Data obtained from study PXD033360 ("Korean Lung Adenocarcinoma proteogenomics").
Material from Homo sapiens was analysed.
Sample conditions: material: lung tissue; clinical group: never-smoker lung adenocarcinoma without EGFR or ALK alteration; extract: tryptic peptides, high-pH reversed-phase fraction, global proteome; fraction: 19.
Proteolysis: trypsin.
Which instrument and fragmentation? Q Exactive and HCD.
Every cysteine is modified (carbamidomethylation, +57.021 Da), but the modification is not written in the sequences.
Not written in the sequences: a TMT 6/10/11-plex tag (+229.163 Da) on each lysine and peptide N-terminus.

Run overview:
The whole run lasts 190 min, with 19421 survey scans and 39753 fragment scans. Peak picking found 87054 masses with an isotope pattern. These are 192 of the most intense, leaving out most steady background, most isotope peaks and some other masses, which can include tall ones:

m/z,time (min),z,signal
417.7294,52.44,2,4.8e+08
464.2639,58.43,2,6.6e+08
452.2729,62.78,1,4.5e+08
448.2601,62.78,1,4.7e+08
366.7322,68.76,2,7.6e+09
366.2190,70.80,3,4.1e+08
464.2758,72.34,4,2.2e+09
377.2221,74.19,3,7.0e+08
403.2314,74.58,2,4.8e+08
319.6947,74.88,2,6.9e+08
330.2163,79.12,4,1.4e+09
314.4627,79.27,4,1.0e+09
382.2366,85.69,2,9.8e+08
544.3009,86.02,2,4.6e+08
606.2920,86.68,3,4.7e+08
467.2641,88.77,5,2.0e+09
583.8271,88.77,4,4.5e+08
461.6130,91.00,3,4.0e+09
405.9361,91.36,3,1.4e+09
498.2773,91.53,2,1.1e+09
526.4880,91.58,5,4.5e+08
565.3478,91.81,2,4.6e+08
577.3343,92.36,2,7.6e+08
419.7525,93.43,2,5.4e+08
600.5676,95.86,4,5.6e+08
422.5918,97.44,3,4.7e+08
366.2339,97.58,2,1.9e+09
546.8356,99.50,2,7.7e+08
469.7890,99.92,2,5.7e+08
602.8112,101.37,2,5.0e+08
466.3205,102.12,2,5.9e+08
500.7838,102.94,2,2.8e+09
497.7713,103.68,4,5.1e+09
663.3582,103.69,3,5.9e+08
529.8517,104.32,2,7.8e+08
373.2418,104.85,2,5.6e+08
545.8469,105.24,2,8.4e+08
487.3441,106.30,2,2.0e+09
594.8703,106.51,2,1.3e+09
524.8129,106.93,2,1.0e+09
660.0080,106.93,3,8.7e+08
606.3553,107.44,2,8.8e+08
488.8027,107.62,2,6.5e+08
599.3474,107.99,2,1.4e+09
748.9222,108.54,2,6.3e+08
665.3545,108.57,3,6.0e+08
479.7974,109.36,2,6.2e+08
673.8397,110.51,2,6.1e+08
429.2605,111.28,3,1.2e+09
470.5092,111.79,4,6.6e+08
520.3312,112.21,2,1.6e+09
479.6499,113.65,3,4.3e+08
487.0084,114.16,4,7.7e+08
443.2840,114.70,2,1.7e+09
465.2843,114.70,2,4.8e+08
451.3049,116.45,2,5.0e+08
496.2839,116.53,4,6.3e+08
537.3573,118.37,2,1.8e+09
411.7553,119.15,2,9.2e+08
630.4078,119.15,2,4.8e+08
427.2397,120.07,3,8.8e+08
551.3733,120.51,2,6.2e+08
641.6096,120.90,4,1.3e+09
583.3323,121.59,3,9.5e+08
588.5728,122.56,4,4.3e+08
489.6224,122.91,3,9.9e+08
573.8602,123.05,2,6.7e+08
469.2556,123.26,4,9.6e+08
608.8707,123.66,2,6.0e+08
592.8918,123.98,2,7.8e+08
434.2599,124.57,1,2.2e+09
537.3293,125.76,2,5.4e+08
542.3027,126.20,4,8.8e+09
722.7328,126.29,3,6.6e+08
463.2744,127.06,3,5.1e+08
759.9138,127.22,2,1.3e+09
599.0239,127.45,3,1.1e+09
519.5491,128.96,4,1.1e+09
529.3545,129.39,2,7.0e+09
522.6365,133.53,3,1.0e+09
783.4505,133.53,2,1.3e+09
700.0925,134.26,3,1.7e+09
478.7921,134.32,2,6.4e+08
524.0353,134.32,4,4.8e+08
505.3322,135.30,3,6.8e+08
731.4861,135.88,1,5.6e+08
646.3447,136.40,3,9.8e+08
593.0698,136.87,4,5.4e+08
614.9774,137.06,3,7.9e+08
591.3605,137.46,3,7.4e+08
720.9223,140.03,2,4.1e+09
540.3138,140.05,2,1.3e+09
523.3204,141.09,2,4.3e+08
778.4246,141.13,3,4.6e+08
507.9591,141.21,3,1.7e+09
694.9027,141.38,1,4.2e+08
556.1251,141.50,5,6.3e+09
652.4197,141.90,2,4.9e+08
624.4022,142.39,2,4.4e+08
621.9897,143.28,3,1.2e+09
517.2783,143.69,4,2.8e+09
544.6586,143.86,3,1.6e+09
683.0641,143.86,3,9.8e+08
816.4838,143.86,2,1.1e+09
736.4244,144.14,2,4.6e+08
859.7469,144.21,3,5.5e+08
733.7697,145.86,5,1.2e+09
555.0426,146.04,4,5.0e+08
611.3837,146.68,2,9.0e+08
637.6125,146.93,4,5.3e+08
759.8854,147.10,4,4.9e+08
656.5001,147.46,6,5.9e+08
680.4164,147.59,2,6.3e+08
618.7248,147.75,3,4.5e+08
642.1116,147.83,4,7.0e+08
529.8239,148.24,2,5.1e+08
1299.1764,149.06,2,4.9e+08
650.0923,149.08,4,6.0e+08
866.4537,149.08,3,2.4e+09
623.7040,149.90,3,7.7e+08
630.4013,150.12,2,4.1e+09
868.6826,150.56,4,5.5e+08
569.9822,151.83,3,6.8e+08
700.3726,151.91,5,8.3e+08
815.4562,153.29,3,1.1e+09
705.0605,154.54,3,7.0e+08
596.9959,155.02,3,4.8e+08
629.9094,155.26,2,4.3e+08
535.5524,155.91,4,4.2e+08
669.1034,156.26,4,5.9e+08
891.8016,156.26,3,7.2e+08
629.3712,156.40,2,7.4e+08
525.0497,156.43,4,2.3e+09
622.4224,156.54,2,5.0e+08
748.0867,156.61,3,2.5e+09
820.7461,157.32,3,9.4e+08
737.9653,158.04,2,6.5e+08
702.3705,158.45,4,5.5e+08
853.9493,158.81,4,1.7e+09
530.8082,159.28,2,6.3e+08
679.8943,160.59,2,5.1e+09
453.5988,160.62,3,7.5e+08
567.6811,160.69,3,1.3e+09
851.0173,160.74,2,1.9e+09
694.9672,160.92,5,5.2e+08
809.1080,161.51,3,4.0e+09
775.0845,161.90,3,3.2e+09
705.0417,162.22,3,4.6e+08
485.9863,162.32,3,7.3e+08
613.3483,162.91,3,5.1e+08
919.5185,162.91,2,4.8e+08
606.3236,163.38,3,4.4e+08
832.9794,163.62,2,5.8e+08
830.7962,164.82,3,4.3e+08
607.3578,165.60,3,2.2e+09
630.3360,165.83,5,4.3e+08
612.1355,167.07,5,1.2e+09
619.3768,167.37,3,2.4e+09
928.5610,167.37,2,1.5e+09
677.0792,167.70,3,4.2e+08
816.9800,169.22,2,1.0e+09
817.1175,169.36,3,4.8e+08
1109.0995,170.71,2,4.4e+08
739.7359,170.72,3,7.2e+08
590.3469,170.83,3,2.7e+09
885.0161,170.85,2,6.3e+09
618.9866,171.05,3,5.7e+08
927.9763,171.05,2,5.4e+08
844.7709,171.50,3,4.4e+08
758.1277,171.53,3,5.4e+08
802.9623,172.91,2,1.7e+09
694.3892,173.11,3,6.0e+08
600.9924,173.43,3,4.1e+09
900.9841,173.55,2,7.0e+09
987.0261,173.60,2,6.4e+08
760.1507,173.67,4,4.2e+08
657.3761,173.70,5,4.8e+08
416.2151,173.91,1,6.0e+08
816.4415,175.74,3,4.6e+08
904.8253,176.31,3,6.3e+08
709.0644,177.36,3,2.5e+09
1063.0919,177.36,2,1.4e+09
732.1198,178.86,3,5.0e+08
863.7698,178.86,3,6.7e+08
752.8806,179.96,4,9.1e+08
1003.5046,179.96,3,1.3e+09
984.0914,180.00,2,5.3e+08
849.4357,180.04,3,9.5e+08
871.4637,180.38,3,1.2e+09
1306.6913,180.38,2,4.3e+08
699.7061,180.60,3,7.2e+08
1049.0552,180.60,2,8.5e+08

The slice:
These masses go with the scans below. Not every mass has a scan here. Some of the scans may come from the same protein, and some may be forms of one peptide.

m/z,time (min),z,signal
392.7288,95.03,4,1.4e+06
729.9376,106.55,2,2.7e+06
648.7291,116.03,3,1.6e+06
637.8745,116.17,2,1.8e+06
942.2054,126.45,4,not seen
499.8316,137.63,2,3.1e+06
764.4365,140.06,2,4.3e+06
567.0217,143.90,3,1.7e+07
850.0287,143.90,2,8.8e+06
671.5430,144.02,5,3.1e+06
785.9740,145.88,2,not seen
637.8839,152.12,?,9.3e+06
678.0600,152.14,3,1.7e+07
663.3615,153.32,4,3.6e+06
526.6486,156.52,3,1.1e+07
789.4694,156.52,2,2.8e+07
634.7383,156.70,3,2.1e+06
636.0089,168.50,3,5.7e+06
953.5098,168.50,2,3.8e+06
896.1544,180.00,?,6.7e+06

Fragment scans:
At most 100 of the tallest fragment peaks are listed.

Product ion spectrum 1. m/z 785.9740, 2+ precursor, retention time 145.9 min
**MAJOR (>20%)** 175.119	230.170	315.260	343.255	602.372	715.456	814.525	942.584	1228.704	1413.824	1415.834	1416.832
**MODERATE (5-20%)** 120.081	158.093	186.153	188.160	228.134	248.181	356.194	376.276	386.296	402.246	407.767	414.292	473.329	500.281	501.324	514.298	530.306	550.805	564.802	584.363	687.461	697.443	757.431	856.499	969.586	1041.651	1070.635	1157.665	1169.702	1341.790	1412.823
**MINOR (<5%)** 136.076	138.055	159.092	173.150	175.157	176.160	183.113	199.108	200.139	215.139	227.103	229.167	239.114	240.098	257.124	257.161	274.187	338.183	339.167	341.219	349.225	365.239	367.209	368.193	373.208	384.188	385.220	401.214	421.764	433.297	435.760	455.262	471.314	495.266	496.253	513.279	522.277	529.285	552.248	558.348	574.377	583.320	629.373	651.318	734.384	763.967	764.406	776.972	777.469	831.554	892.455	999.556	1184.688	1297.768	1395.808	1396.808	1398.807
Rank 1: LASTLVQVQQVR
Probability: 0.99
Protein: Rho GTPase-activating protein 30 (ARHGAP30, Q7Z6I6)
Assigned peaks: 230.170 -> cleaved tag | 1228.704 -> y11 | 715.456 -> b5 | 343.255 -> b1 | 175.119 -> y1 | 814.525 -> b6 | 315.260 -> a1 | 602.372 -> b4 | 942.584 -> b7 | 1157.665 -> y10 | 414.292 -> b2 | 228.134 -> VQ internal | 501.324 -> b3 | 856.499 -> y7 | 1070.635 -> y9 | 969.586 -> y8 | 1041.651 -> b8 | 158.093 -> y1-NH3 | 757.431 -> y6 | 356.194 -> QVQ internal | 584.363 -> b4-H2O | 530.306 -> y4 | 386.296 -> a2 | 1169.702 -> b9 | 697.443 -> b5-H2O | 402.246 -> y3 | 687.461 -> a5 | 473.329 -> a3 | 257.161 -> y2-NH3 | 777.469 -> precursor-NH3^2 | 385.220 -> y3-NH3 | 574.377 -> a4 | 257.124 -> QQ internal | 629.373 -> y5 | 274.187 -> y2 | 776.972 -> precursor-H2O^2 | 200.139 -> VQ-CO internal | 1297.768 -> b10 | 373.208 -> ASTL internal | 341.219 -> LVQ internal | 215.139 -> TL internal | 455.262 -> VQVQ internal | 513.279 -> y4-NH3

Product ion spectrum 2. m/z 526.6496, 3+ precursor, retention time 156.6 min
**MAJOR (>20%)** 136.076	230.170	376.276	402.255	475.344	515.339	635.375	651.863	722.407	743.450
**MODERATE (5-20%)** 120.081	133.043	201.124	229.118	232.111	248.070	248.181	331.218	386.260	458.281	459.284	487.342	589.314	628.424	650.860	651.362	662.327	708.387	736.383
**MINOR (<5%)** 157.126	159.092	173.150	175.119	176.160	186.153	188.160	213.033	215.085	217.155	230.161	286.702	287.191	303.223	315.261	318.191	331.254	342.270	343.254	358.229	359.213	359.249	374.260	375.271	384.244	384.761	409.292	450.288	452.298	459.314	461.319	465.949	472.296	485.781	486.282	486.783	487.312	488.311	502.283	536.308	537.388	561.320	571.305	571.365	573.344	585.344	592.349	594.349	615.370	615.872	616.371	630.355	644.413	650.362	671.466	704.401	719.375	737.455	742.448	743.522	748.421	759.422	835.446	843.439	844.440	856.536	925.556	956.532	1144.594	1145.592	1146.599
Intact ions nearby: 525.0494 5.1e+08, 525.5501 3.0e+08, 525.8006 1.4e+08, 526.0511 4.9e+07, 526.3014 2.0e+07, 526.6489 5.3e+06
Rank 1: TALLDISCVK
Probability: 0.99
Protein: Long-chain-fatty-acid--CoA ligase 4 (ACSL4, O60488)
Assigned peaks: 743.450 -> b5 | 376.276 -> y1 | 230.170 -> cleaved tag | 515.339 -> b3 | 475.344 -> y2 | 402.255 -> b2 | 635.375 -> y3 | 722.407 -> y4 | 628.424 -> b4 | 331.218 -> b1 | 201.124 -> IS internal | 229.118 -> LD internal | 133.043 -> immonium C(cam) | 487.342 -> a3 | 248.070 -> SC internal | 925.556 -> b7-H2O | 374.260 -> a2 | 856.536 -> b6 | 303.223 -> a1 | 704.401 -> y4-H2O | 384.244 -> b2-H2O | 318.191 -> y3^2 | 359.249 -> y1-NH3

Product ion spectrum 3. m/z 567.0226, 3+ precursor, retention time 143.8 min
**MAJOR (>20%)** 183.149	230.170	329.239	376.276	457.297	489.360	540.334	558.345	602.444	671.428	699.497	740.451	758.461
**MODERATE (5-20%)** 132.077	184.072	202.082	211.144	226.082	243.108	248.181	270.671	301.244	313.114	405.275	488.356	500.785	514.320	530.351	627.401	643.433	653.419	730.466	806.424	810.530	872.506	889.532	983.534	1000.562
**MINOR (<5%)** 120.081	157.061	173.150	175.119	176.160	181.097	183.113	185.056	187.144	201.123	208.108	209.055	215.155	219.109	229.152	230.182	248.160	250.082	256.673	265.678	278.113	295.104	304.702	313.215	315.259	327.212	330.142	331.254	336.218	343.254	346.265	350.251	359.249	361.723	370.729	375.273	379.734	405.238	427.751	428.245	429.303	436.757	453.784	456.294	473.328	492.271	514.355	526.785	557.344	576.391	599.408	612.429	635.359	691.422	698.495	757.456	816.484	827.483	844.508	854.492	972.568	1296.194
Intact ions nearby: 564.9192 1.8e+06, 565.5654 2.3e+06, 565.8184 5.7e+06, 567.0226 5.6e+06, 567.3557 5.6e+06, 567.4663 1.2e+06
Rank 1: VQTLSNQPLLK
Probability: 0.99
Protein: Cell cycle and apoptosis regulator protein 2 (CCAR2, Q8N163)
Assigned peaks: 376.276 -> y1 | 489.360 -> y2 | 558.345 -> b3 | 699.497 -> y4 | 230.170 -> cleaved tag | 457.297 -> b2 | 602.444 -> y3 | 671.428 -> b4 | 758.461 -> b5 | 329.239 -> b1 | 540.334 -> b3-H2O | 183.149 -> PL-CO internal | 740.451 -> b5-H2O | 872.506 -> b6 | 202.082 -> SN internal | 530.351 -> a3 | 1000.562 -> b7 | 301.244 -> a1 | 643.433 -> a4 | 211.144 -> PL internal | 653.419 -> b4-H2O | 983.534 -> b7-NH3 | 184.072 -> SN-H2O internal | 810.530 -> y5-NH3 | 243.108 -> NQ internal | 730.466 -> a5 | 972.568 -> a7 | 854.492 -> b6-H2O | 844.508 -> a6 | 359.249 -> y1-NH3 | 429.303 -> a2 | 350.251 -> y4^2 | 201.123 -> LS internal | 183.113 -> LS-H2O internal | 330.142 -> SNQ internal
Likely also present: LYENGVTDSLK, 3+, precursor 566.32. Ions: 576.391 -> y3 | 635.359 -> b3 | 691.422 -> y4 | 806.424 -> b5

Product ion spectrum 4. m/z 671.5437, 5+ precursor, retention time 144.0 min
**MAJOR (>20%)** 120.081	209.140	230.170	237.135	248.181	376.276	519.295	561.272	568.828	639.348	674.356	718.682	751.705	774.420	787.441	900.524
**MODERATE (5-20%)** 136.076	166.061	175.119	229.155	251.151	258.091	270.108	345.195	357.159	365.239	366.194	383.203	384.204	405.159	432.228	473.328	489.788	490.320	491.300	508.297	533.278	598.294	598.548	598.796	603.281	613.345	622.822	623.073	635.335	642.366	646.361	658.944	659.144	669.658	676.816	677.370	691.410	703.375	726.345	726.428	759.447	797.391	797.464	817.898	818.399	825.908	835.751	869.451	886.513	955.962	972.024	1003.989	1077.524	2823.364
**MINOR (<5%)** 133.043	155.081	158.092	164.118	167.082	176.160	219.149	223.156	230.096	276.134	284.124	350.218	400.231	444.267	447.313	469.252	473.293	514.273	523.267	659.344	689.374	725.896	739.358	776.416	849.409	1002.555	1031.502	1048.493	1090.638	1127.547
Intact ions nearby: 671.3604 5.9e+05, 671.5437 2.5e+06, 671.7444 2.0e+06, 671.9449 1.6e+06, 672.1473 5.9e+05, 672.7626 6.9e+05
Rank 1: DSELLIHVFPCVPERPGM(ox)PCPGEDK
Probability: 0.98
Protein: Protein kinase C iota type (PRKCI, P41743)
Assigned peaks: 787.441 -> b5 | 674.356 -> b4 | 561.272 -> b3 | 230.170 -> cleaved tag | 900.524 -> b6 | 774.420 -> y5 | 376.276 -> y1 | 120.081 -> immonium F | 519.295 -> b7^2 | 209.140 -> HV-CO internal | 568.828 -> b8^2 | 237.135 -> HV internal | 258.091 -> PC internal | 646.361 -> a4 | 491.300 -> y2 | 251.151 -> IH internal | 642.366 -> b9^2 | 759.447 -> a5 | 533.278 -> a3 | 384.204 -> HVF internal | 357.159 -> PCV internal | 345.195 -> b1 | 677.370 -> y4 | 432.228 -> b2 | 405.159 -> FPC internal | 383.203 -> PER internal | 473.293 -> y2-H2O | 230.096 -> PC-CO internal | 223.156 -> IH-CO internal | 155.081 -> PG internal | 1031.502 -> y7 | 133.043 -> immonium C(cam) | 350.218 -> IHV internal | 739.358 -> PCVPER internal | 284.124 -> PGE internal

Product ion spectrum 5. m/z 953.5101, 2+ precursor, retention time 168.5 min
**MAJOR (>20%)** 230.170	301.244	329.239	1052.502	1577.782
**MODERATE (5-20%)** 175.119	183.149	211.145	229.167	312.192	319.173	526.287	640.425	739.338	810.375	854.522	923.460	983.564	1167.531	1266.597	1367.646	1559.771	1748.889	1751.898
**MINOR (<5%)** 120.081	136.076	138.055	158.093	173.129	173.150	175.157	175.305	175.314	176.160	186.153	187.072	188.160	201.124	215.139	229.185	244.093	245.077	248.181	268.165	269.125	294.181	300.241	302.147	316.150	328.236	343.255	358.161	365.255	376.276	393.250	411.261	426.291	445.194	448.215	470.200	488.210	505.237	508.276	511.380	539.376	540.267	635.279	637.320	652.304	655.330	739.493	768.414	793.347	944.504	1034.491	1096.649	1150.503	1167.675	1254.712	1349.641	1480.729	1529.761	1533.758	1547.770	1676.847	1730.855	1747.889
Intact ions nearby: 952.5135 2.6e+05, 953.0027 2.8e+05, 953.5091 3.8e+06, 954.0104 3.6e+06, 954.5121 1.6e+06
Rank 1: VPLTVDEIASFGEGSR
Probability: 0.99
Protein: FYVE and coiled-coil domain-containing protein 1 (FYCO1, Q9BQS8)
Assigned peaks: 230.170 -> cleaved tag | 1577.782 -> y15 | 301.244 -> a1 | 329.239 -> b1 | 1052.502 -> y10 | 319.173 -> y3 | 1167.531 -> y11 | 923.460 -> y9 | 1367.646 -> y13 | 810.375 -> y8 | 175.119 -> y1 | 183.149 -> PL-CO internal | 1559.771 -> y15-H2O | 983.564 -> b7 | 1266.597 -> y12 | 211.145 -> PL internal | 312.192 -> PLT internal | 854.522 -> b6 | 739.338 -> y7 | 640.425 -> b4 | 526.287 -> PLTVD internal | 539.376 -> b3 | 294.181 -> PLT-H2O internal | 1480.729 -> y14 | 505.237 -> y5 | 655.330 -> PLTVDE internal | 1034.491 -> y10-H2O | 158.093 -> y1-NH3 | 120.081 -> immonium F | 652.304 -> y6 | 426.291 -> b2 | 488.210 -> y5-NH3 | 1096.649 -> b8 | 245.077 -> DE internal | 448.215 -> y4 | 302.147 -> y3-NH3 | 1167.675 -> b9 | 411.261 -> PLTV internal | 445.194 -> TVDE internal | 944.504 -> precursor-H2O^2 | 739.493 -> b5 | 511.380 -> a3 | 1254.712 -> b10 | 316.150 -> TVD internal | 358.161 -> DEI internal | 201.124 -> TV internal | 215.139 -> LT internal | 244.093 -> GEG internal | 1150.503 -> y11-NH3 | 1349.641 -> y13-H2O | 187.072 -> GE internal | 793.347 -> y8-NH3 | 173.129 -> TV-CO internal | 635.279 -> y6-NH3

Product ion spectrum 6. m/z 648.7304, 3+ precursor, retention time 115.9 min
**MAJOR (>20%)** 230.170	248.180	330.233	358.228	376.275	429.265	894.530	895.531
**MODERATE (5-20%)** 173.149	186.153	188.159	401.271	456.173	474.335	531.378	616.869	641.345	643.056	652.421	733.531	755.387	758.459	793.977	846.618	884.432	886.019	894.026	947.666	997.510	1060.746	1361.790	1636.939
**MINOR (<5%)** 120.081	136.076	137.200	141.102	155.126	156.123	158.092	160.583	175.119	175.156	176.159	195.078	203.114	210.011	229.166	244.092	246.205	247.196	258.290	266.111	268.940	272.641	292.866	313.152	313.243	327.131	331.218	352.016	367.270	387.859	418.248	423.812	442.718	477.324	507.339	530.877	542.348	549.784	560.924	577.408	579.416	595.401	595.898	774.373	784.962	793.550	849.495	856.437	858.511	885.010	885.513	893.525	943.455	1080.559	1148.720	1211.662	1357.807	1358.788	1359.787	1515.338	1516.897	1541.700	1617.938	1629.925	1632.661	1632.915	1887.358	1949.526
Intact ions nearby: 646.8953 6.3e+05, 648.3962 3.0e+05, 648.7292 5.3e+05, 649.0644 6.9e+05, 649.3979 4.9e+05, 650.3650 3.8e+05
Rank 1: QAPDNEITIKK
Probability: 0.99
Protein: Cell growth-regulating nucleolar protein (LYAR, Q9NX58)
Assigned peaks: 230.170 -> cleaved tag | 358.228 -> b1 | 429.265 -> b2 | 376.275 -> y1 | 330.233 -> a1 | 758.459 -> y9^2 | 641.345 -> b4 | 793.977 -> y10^2 | 884.432 -> b6 | 652.421 -> y7^2 | 733.531 -> y2 | 947.666 -> y4 | 755.387 -> b5 | 401.271 -> a2 | 846.618 -> y3 | 474.335 -> y4^2 | 456.173 -> PDNE internal | 643.056 -> precursor-NH3^3 | 997.510 -> b7 | 1060.746 -> y5 | 423.812 -> y3^2 | 856.437 -> a6 | 784.962 -> b10^2 | 327.131 -> PDN internal | 595.898 -> y6^2+i | 1080.559 -> b8-H2O | 530.877 -> y5^2 | 367.270 -> y2^2 | 595.401 -> y6^2 | 244.092 -> NE internal

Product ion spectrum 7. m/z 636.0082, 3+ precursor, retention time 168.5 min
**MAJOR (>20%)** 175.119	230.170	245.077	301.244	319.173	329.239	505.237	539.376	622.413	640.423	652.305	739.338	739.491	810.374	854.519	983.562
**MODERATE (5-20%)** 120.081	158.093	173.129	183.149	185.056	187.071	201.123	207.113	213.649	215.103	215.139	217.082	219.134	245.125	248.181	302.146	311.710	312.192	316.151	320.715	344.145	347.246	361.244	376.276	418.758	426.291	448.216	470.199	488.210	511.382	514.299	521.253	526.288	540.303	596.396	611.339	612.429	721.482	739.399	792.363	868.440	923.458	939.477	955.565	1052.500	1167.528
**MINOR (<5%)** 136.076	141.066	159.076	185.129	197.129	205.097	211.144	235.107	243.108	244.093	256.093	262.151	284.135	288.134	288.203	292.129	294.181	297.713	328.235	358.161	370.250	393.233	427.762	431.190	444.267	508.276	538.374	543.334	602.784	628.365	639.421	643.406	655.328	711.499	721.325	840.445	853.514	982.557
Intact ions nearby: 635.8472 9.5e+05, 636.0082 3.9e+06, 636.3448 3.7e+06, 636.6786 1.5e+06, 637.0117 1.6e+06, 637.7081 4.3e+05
Same neutral mass as scan 5, at another charge and at about the same time. Shared peaks include scan 5's y4, y5, y6, y7, y8, y9, y10 and y11.
Rank 1: VPLTVDEIASFGEGSR
Probability: 0.99
Protein: FYVE and coiled-coil domain-containing protein 1 (FYCO1, Q9BQS8)
Assigned peaks: 329.239 -> b1 | 810.374 -> y8 | 640.423 -> b4 | 739.338 -> y7 | 983.562 -> b7 | 539.376 -> b3 | 854.519 -> b6 | 505.237 -> y5 | 622.413 -> b4-H2O | 245.077 -> DE internal | 230.170 -> cleaved tag | 319.173 -> y3 | 652.305 -> y6 | 301.244 -> a1 | 739.491 -> b5 | 175.119 -> y1 | 120.081 -> immonium F | 923.458 -> y9 | 215.103 -> VD internal | 316.151 -> TVD internal | 955.565 -> a7 | 158.093 -> y1-NH3 | 302.146 -> y3-NH3 | 526.288 -> PLTVD internal | 207.113 -> SF-CO internal | 488.210 -> y5-NH3 | 511.382 -> a3 | 792.363 -> y8-H2O | 173.129 -> TV-CO internal | 201.123 -> TV internal | 1052.500 -> y10 | 1167.528 -> y11 | 721.482 -> b5-H2O | 448.216 -> y4 | 217.082 -> DE-CO internal | 187.071 -> GE internal | 426.291 -> b2 | 612.429 -> a4 | 344.145 -> VDE internal | 215.139 -> LT internal | 245.125 -> y2-NH3 | 183.149 -> PL-CO internal | 312.192 -> PLT internal | 211.144 -> PL internal | 721.325 -> y7-H2O | 235.107 -> SF internal | 294.181 -> PLT-H2O internal | 197.129 -> LT-H2O internal | 244.093 -> GEG internal | 292.129 -> SFG internal | 655.328 -> PLTVDE internal | 159.076 -> AS internal | 205.097 -> FG internal | 358.161 -> DEI internal | 711.499 -> a5 | 431.190 -> y4-NH3 | 141.066 -> AS-H2O internal | 185.129 -> IA internal | 262.151 -> y2

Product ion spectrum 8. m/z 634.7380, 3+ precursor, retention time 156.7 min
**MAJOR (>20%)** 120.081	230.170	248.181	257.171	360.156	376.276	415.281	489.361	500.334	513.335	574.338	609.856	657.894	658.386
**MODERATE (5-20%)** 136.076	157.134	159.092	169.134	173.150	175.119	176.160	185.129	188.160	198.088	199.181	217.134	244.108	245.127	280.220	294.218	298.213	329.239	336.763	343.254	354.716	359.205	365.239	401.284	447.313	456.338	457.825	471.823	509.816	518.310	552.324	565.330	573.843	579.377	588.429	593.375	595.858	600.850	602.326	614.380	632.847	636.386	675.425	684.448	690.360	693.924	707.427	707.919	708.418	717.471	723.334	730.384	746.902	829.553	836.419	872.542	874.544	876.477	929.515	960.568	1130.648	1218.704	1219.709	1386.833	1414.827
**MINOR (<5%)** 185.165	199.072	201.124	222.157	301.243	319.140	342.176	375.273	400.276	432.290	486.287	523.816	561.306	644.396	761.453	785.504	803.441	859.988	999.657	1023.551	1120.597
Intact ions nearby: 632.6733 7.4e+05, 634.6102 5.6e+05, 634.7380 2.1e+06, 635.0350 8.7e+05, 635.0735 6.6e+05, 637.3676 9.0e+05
Rank 1: KIELGWEVIK
Probability: 0.99
Protein: Serine-protein kinase ATM (ATM, Q13315)
Assigned peaks: 376.276 -> y1 | 230.170 -> cleaved tag | 415.281 -> b3^2 | 657.894 -> b7^2 | 489.361 -> y2 | 500.334 -> b5^2 | 588.429 -> y3 | 593.375 -> b6^2 | 159.092 -> immonium W | 717.471 -> y4 | 294.218 -> b1^2 | 471.823 -> b4^2 | 960.568 -> y6 | 829.553 -> b3 | 707.427 -> b8^2 | 999.657 -> b5

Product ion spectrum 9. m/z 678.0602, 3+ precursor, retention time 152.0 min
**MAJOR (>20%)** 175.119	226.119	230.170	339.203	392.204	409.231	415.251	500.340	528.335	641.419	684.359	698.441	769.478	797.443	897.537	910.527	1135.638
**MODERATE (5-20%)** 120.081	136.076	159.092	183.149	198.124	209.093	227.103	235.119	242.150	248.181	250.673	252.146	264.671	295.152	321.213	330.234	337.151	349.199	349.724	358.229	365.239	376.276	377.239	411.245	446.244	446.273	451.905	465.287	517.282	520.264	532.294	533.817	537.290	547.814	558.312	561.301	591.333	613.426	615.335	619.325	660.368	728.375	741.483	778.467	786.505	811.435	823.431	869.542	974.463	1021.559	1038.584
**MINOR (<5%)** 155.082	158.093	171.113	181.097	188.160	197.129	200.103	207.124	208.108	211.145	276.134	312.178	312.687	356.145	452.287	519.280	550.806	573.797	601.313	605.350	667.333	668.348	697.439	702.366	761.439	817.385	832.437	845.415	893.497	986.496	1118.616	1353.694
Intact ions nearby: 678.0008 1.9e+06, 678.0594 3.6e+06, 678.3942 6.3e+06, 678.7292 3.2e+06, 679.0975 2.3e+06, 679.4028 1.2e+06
Rank 1: QGILGAQPQLIFQPHR
Probability: 0.99
Protein: Cell cycle and apoptosis regulator protein 2 (CCAR2, Q8N163)
Assigned peaks: 698.441 -> b5 | 528.335 -> b3 | 226.119 -> QP internal | 1135.638 -> y9 | 769.478 -> b6 | 897.537 -> b7 | 684.359 -> y5 | 415.251 -> b2 | 641.419 -> b4 | 797.443 -> y6 | 910.527 -> y7 | 409.231 -> y3 | 175.119 -> y1 | 230.170 -> cleaved tag | 500.340 -> a3 | 339.203 -> PQL internal | 392.204 -> y3-NH3 | 358.229 -> b1 | 741.483 -> a6 | 235.119 -> PH internal | 869.542 -> a7 | 120.081 -> immonium F | 1038.584 -> y8 | 198.124 -> QP-CO internal | 1021.559 -> y8-NH3 | 537.290 -> y4 | 295.152 -> y2-NH3 | 330.234 -> a1 | 242.150 -> QL internal | 520.264 -> y4-NH3 | 613.426 -> a4 | 276.134 -> FQ internal | 200.103 -> AQ internal | 158.093 -> y1-NH3 | 171.113 -> GI internal | 452.287 -> PQLI internal | 667.333 -> y5-NH3 | 207.124 -> PH-CO internal | 1118.616 -> y9-NH3 | 519.280 -> y4-H2O | 893.497 -> y7-NH3 | 312.178 -> y2

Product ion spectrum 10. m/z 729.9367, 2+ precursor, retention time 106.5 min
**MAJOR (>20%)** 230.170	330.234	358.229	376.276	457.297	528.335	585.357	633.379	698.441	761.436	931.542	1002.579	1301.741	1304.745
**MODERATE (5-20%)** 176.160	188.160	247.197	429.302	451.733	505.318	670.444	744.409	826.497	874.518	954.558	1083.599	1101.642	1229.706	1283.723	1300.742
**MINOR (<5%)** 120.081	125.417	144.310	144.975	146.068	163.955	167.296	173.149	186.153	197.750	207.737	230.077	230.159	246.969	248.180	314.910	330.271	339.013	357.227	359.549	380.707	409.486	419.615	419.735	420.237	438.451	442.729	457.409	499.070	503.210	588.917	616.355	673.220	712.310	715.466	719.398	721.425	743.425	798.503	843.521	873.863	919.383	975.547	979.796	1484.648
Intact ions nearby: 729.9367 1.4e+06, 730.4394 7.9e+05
Rank 1: QVAGLQQEK
Probability: 0.99
Protein: FYVE and coiled-coil domain-containing protein 1 (FYCO1, Q9BQS8)
Assigned peaks: 230.170 -> cleaved tag | 358.229 -> b1 | 457.297 -> b2 | 376.276 -> y1 | 585.357 -> b4 | 330.234 -> a1 | 1002.579 -> y7 | 698.441 -> b5 | 931.542 -> y6 | 761.436 -> y4 | 528.335 -> b3 | 633.379 -> y3 | 826.497 -> b6 | 1101.642 -> y8 | 505.318 -> y2 | 1083.599 -> b8 | 670.444 -> a5 | 874.518 -> y5 | 429.302 -> a2 | 954.558 -> b7 | 744.409 -> y4-NH3 | 616.355 -> y3-NH3 | 743.425 -> y4-H2O | 721.425 -> precursor-NH3^2 | 798.503 -> a6

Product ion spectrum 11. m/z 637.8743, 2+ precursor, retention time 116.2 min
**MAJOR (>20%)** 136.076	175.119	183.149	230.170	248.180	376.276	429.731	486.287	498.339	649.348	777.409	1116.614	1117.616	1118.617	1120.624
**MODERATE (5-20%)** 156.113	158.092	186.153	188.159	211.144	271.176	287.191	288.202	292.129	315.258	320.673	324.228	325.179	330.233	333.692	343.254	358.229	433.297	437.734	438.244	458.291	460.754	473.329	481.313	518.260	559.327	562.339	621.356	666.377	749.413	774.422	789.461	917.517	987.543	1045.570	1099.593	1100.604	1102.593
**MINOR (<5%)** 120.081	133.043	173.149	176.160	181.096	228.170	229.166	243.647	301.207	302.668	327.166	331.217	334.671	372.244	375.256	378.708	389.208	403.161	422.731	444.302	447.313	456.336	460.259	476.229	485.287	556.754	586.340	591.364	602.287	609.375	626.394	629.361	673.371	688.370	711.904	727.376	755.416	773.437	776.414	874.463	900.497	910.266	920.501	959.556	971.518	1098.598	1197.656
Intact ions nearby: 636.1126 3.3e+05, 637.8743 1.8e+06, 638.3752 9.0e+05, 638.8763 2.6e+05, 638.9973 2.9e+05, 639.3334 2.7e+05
Rank 1: GAQYQPILR
Probability: 0.99
Protein: DNA (cytosine-5)-methyltransferase 1 (DNMT1, P26358)
Assigned peaks: 230.170 -> cleaved tag | 777.409 -> b5 | 175.119 -> y1 | 486.287 -> b3 | 649.348 -> b4 | 136.076 -> immonium Y | 498.339 -> y4 | 481.313 -> y4-NH3 | 358.229 -> b2 | 287.191 -> b1 | 271.176 -> y2-NH3 | 749.413 -> a5 | 158.092 -> y1-NH3 | 987.543 -> b7 | 621.356 -> a4 | 330.233 -> a2 | 789.461 -> y6 | 288.202 -> y2 | 458.291 -> a3 | 324.228 -> PIL internal | 917.517 -> y7 | 626.394 -> y5 | 874.463 -> b6 | 900.497 -> y7-NH3 | 609.375 -> y5-NH3 | 629.361 -> precursor-NH3^2 | 959.556 -> a7

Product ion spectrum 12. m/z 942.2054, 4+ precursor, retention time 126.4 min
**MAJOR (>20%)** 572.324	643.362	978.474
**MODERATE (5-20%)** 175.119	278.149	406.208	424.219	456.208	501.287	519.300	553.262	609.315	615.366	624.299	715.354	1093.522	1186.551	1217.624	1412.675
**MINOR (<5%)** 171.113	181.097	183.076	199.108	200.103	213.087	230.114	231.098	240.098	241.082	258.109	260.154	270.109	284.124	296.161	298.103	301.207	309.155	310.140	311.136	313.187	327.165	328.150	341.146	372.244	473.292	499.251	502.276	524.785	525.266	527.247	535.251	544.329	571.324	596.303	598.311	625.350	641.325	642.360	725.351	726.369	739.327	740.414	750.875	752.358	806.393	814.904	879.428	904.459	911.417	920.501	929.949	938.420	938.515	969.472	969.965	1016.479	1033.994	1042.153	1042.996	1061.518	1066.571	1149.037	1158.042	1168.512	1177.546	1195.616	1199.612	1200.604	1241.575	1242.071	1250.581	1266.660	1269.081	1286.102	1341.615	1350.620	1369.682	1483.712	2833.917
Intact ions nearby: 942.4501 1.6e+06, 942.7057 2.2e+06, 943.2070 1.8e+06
Rank 1: AAEAAPPTQEAQGETEPTEQAPDALEQAADTSRR
Probability: 0.99
Protein: Cell cycle and apoptosis regulator protein 2 (CCAR2, Q8N163)
Assigned peaks: 643.362 -> b5 | 572.324 -> b4 | 978.474 -> y18^2 | 501.287 -> b3 | 553.262 -> PPTQE internal | 519.300 -> y4 | 1186.551 -> y22^2 | 1093.522 -> y20^2 | 609.315 -> y11^2 | 615.366 -> a5 | 424.219 -> PPTQ internal | 715.354 -> y13^2 | 1217.624 -> y11 | 175.119 -> y1 | 1412.675 -> y13-NH3 | 624.299 -> PPTQEA internal | 456.208 -> PTQE internal | 278.149 -> PPT-H2O internal | 527.247 -> PTQEA internal | 750.875 -> y14^2 | 372.244 -> b2 | 740.414 -> b6 | 1242.071 -> y23-NH3^2 | 1042.996 -> y19^2 | 969.965 -> y18-NH3^2 | 296.161 -> PPT internal | 1286.102 -> y24^2 | 258.109 -> QE internal | 301.207 -> b1 | 310.140 -> TEP-H2O internal | 938.515 -> b8 | 1195.616 -> b10 | 1033.994 -> y19-H2O^2 | 213.087 -> PD internal | 814.904 -> y15^2 | 969.472 -> y18-H2O^2 | 544.329 -> a4 | 1200.604 -> y11-NH3 | 240.098 -> QE-H2O internal | 199.108 -> PT internal | 328.150 -> TEP internal | 284.124 -> APD internal | 1241.575 -> y23-H2O^2 | 473.292 -> a3 | 502.276 -> y4-NH3 | 1250.581 -> y23^2 | 1266.660 -> b11 | 929.949 -> y17^2 | 171.113 -> PT-CO internal | 920.501 -> b8-H2O | 806.393 -> y15-NH3^2 | 625.350 -> b5-H2O | 327.165 -> PTQ internal | 1016.479 -> y9-NH3 | 1158.042 -> y21^2 | 181.097 -> PT-H2O internal | 231.098 -> ET internal | 1341.615 -> y25-H2O^2 | 904.459 -> y8 | 1350.620 -> y25^2 | 260.154 -> y4^2 | 1199.612 -> y11-H2O | 1149.037 -> y21-H2O^2 | 230.114 -> TQ internal | 200.103 -> AQ internal | 1177.546 -> y22-H2O^2 | 1483.712 -> y14-NH3 | 1066.571 -> b9 | 309.155 -> y5-NH3^2 | 879.428 -> y16^2

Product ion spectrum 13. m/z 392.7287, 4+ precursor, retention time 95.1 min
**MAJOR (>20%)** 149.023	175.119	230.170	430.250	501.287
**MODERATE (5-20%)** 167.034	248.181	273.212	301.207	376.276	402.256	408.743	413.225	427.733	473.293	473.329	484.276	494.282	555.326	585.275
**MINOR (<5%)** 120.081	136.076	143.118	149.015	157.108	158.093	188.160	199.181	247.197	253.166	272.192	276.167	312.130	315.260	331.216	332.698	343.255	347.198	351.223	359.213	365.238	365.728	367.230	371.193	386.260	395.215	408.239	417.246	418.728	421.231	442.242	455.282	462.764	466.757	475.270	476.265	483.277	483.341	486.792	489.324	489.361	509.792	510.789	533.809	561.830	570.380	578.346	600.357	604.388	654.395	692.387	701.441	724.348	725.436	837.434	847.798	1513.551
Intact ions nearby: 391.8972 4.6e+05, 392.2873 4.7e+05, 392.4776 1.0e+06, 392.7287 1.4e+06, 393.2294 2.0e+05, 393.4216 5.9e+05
Rank 1: AEAVLLRGDHTR isolated at M+1
Probability: 0.99
Protein: DNA polymerase delta catalytic subunit (POLD1, P28340)
Assigned peaks: 430.250 -> b2 | 230.170 -> cleaved tag | 501.287 -> b3 | 175.119 -> y1 | 413.225 -> y3 | 301.207 -> b1 | 484.276 -> y8^2 | 402.256 -> a2 | 473.293 -> a3 | 427.733 -> y7^2 | 273.212 -> a1 | 585.275 -> y5 | 276.167 -> y2 | 533.809 -> y9^2 | 442.242 -> LRGD internal | 158.093 -> y1-NH3 | 600.357 -> b4 | 418.728 -> y7-H2O^2 | 724.348 -> y6-NH3 | 475.270 -> y8-H2O^2 | 395.215 -> y3-H2O | 837.434 -> y7-NH3 | 483.277 -> b3-H2O | 371.193 -> y6^2 | 157.108 -> y1-H2O

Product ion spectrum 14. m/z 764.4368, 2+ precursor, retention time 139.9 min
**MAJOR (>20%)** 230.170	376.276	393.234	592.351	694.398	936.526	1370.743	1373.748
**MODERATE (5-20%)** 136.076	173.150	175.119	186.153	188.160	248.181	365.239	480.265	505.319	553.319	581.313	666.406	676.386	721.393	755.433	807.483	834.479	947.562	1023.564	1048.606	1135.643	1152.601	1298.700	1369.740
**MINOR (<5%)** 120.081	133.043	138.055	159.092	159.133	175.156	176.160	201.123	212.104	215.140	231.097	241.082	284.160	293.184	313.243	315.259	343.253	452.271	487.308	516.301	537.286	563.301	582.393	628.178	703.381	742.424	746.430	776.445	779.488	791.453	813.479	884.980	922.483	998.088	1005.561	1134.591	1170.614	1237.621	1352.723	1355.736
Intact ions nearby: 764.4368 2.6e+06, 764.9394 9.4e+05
Rank 1: YSTLLESEK
Probability: 0.99
Protein: Adenosine deaminase 2 (ADA2, Q9NZK5)
Assigned peaks: 230.170 -> cleaved tag | 376.276 -> y1 | 694.398 -> b4 | 592.351 -> y3 | 936.526 -> b6 | 393.234 -> b1 | 581.313 -> b3 | 721.393 -> y4 | 807.483 -> b5 | 480.265 -> b2 | 1135.643 -> y8 | 365.239 -> a1 | 834.479 -> y5 | 505.319 -> y2 | 553.319 -> a3 | 947.562 -> y6 | 1023.564 -> b7 | 666.406 -> a4 | 1048.606 -> y7 | 755.433 -> precursor-H2O^2 | 136.076 -> immonium Y | 1152.601 -> b8 | 676.386 -> b4-H2O | 452.271 -> a2 | 563.301 -> b3-H2O | 703.381 -> y4-H2O | 487.308 -> y2-H2O | 1134.591 -> b8-H2O | 779.488 -> a5 | 215.140 -> TL internal

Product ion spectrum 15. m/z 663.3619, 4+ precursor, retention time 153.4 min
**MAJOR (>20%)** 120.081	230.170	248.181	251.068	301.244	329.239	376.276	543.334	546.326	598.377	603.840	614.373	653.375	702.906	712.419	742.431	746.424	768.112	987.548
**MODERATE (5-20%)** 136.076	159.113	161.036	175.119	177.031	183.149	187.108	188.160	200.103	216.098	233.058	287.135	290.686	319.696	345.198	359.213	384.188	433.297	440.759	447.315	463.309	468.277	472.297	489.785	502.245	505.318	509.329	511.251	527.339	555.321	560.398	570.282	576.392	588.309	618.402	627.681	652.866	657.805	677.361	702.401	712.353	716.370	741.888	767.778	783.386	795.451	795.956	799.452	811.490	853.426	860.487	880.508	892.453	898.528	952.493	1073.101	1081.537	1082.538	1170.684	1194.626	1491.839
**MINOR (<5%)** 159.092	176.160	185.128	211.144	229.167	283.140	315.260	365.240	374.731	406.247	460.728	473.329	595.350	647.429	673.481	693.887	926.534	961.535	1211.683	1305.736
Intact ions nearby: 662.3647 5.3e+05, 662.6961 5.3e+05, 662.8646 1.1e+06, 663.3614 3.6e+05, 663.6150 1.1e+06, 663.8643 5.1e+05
Rank 1: ELAAQLALSQ(deam)AQLEVHQGEVQR isolated at M+2
Probability: 0.45
Other possibilities: ELAAQLALSQAQ(deam)LEVHQGEVQR isolated at M+2, 0.35; ELAAQLALSQAQLEVHQGEVQR isolated at M+3, 0.10
A deamidated peptide is hard to tell from a heavier isotope of the unmodified one.
Protein: FYVE and coiled-coil domain-containing protein 1 (FYCO1, Q9BQS8)
Assigned peaks under the best match: 230.170 -> cleaved tag | 742.431 -> b5 | 543.334 -> b3 | 614.373 -> b4 | 175.119 -> y1 | 853.426 -> y7 | 716.370 -> y6 | 472.297 -> b2 | 588.309 -> y5 | 1082.538 -> y9+i | 1081.537 -> y9 | 359.213 -> b1 | 952.493 -> y8 | 1194.626 -> y10

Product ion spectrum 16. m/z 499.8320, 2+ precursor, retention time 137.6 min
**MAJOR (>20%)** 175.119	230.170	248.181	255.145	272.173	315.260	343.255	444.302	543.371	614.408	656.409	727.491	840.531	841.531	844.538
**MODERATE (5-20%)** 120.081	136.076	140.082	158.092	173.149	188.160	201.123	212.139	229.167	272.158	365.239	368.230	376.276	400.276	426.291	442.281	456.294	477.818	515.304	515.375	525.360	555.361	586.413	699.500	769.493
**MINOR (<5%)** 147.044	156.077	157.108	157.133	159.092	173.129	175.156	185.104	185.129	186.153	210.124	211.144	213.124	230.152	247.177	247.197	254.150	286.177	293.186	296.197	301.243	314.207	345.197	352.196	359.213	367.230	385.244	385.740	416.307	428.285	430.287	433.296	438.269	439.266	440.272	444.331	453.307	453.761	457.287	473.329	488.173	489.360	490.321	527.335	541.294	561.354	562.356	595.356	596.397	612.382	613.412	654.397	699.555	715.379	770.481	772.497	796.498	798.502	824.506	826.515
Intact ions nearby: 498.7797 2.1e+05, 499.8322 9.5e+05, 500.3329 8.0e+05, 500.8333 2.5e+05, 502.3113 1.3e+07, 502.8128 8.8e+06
Rank 1: ITVALPR
Probability: 0.99
Protein: DNA polymerase delta catalytic subunit (POLD1, P28340)
Assigned peaks: 230.170 -> cleaved tag | 614.408 -> b4 | 255.145 -> y2-NH3 | 543.371 -> b3 | 656.409 -> y6 | 444.302 -> b2 | 343.255 -> b1 | 175.119 -> y1 | 727.491 -> b5 | 272.173 -> y2 | 315.260 -> a1 | 158.092 -> y1-NH3 | 456.294 -> y4 | 272.158 -> TVA internal | 699.500 -> a5 | 555.361 -> y5 | 368.230 -> y3-NH3 | 515.375 -> a3 | 426.291 -> b2-H2O | 201.123 -> TV internal | 525.360 -> b3-H2O | 586.413 -> a4 | 173.129 -> TV-CO internal | 596.397 -> b4-H2O | 385.244 -> TVAL internal | 416.307 -> a2 | 439.266 -> y4-NH3 | 211.144 -> LP internal | 157.133 -> AL-CO internal | 185.129 -> AL internal | 254.150 -> TVA-H2O internal | 157.108 -> y1-H2O

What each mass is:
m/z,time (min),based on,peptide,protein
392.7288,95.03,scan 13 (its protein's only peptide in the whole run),AEAVLLRGDHTR isolated at M+1,POLD1 (rests on one peptide)
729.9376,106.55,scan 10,QVAGLQQEK,FYCO1
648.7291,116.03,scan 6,QAPDNEITIKK,LYAR
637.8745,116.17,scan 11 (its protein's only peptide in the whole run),GAQYQPILR,DNMT1 (rests on one peptide)
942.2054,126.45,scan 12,AAEAAPPTQEAQGETEPTEQAPDALEQAADTSRR,CCAR2
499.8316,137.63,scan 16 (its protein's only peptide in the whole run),ITVALPR,POLD1 (rests on one peptide)
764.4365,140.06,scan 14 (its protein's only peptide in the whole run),YSTLLESEK,ADA2 (rests on one peptide)
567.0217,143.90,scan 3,VQTLSNQPLLK,CCAR2
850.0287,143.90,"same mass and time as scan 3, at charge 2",VQTLSNQPLLK,CCAR2
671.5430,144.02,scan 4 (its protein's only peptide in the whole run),DSELLIHVFPCVPERPGM(ox)PCPGEDK,PRKCI (rests on one peptide)
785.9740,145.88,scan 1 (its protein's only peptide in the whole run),LASTLVQVQQVR,ARHGAP30 (rests on one peptide)
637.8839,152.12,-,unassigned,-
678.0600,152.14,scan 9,QGILGAQPQLIFQPHR,CCAR2
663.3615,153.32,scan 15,ELAAQLALSQ(deam)AQLEVHQGEVQR isolated at M+2 (uncertain),FYCO1
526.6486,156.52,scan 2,TALLDISCVK,ACSL4
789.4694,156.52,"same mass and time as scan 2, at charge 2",TALLDISCVK,ACSL4
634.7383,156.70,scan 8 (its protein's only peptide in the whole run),KIELGWEVIK,ATM (rests on one peptide)
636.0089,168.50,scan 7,VPLTVDEIASFGEGSR,FYCO1
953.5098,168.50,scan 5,VPLTVDEIASFGEGSR,FYCO1
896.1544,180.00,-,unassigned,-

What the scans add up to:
- Scans 3, 9 and 12: 3 peptides of Cell cycle and apoptosis regulator protein 2 (CCAR2, Q8N163). These scans cover residues 113-123, 139-154 and 447-480 of its 923 residues.
- Scans 5, 7, 10 and 15: 3 peptides of FYVE and coiled-coil domain-containing protein 1 (FYCO1, Q9BQS8). These scans cover residues 766-787, 950-958 and 1350-1365 of its 1478 residues.
- Scans 13 and 16: 2 peptides of DNA polymerase delta catalytic subunit (POLD1, P28340). These scans cover residues 212-218 and 979-990 of its 1107 residues.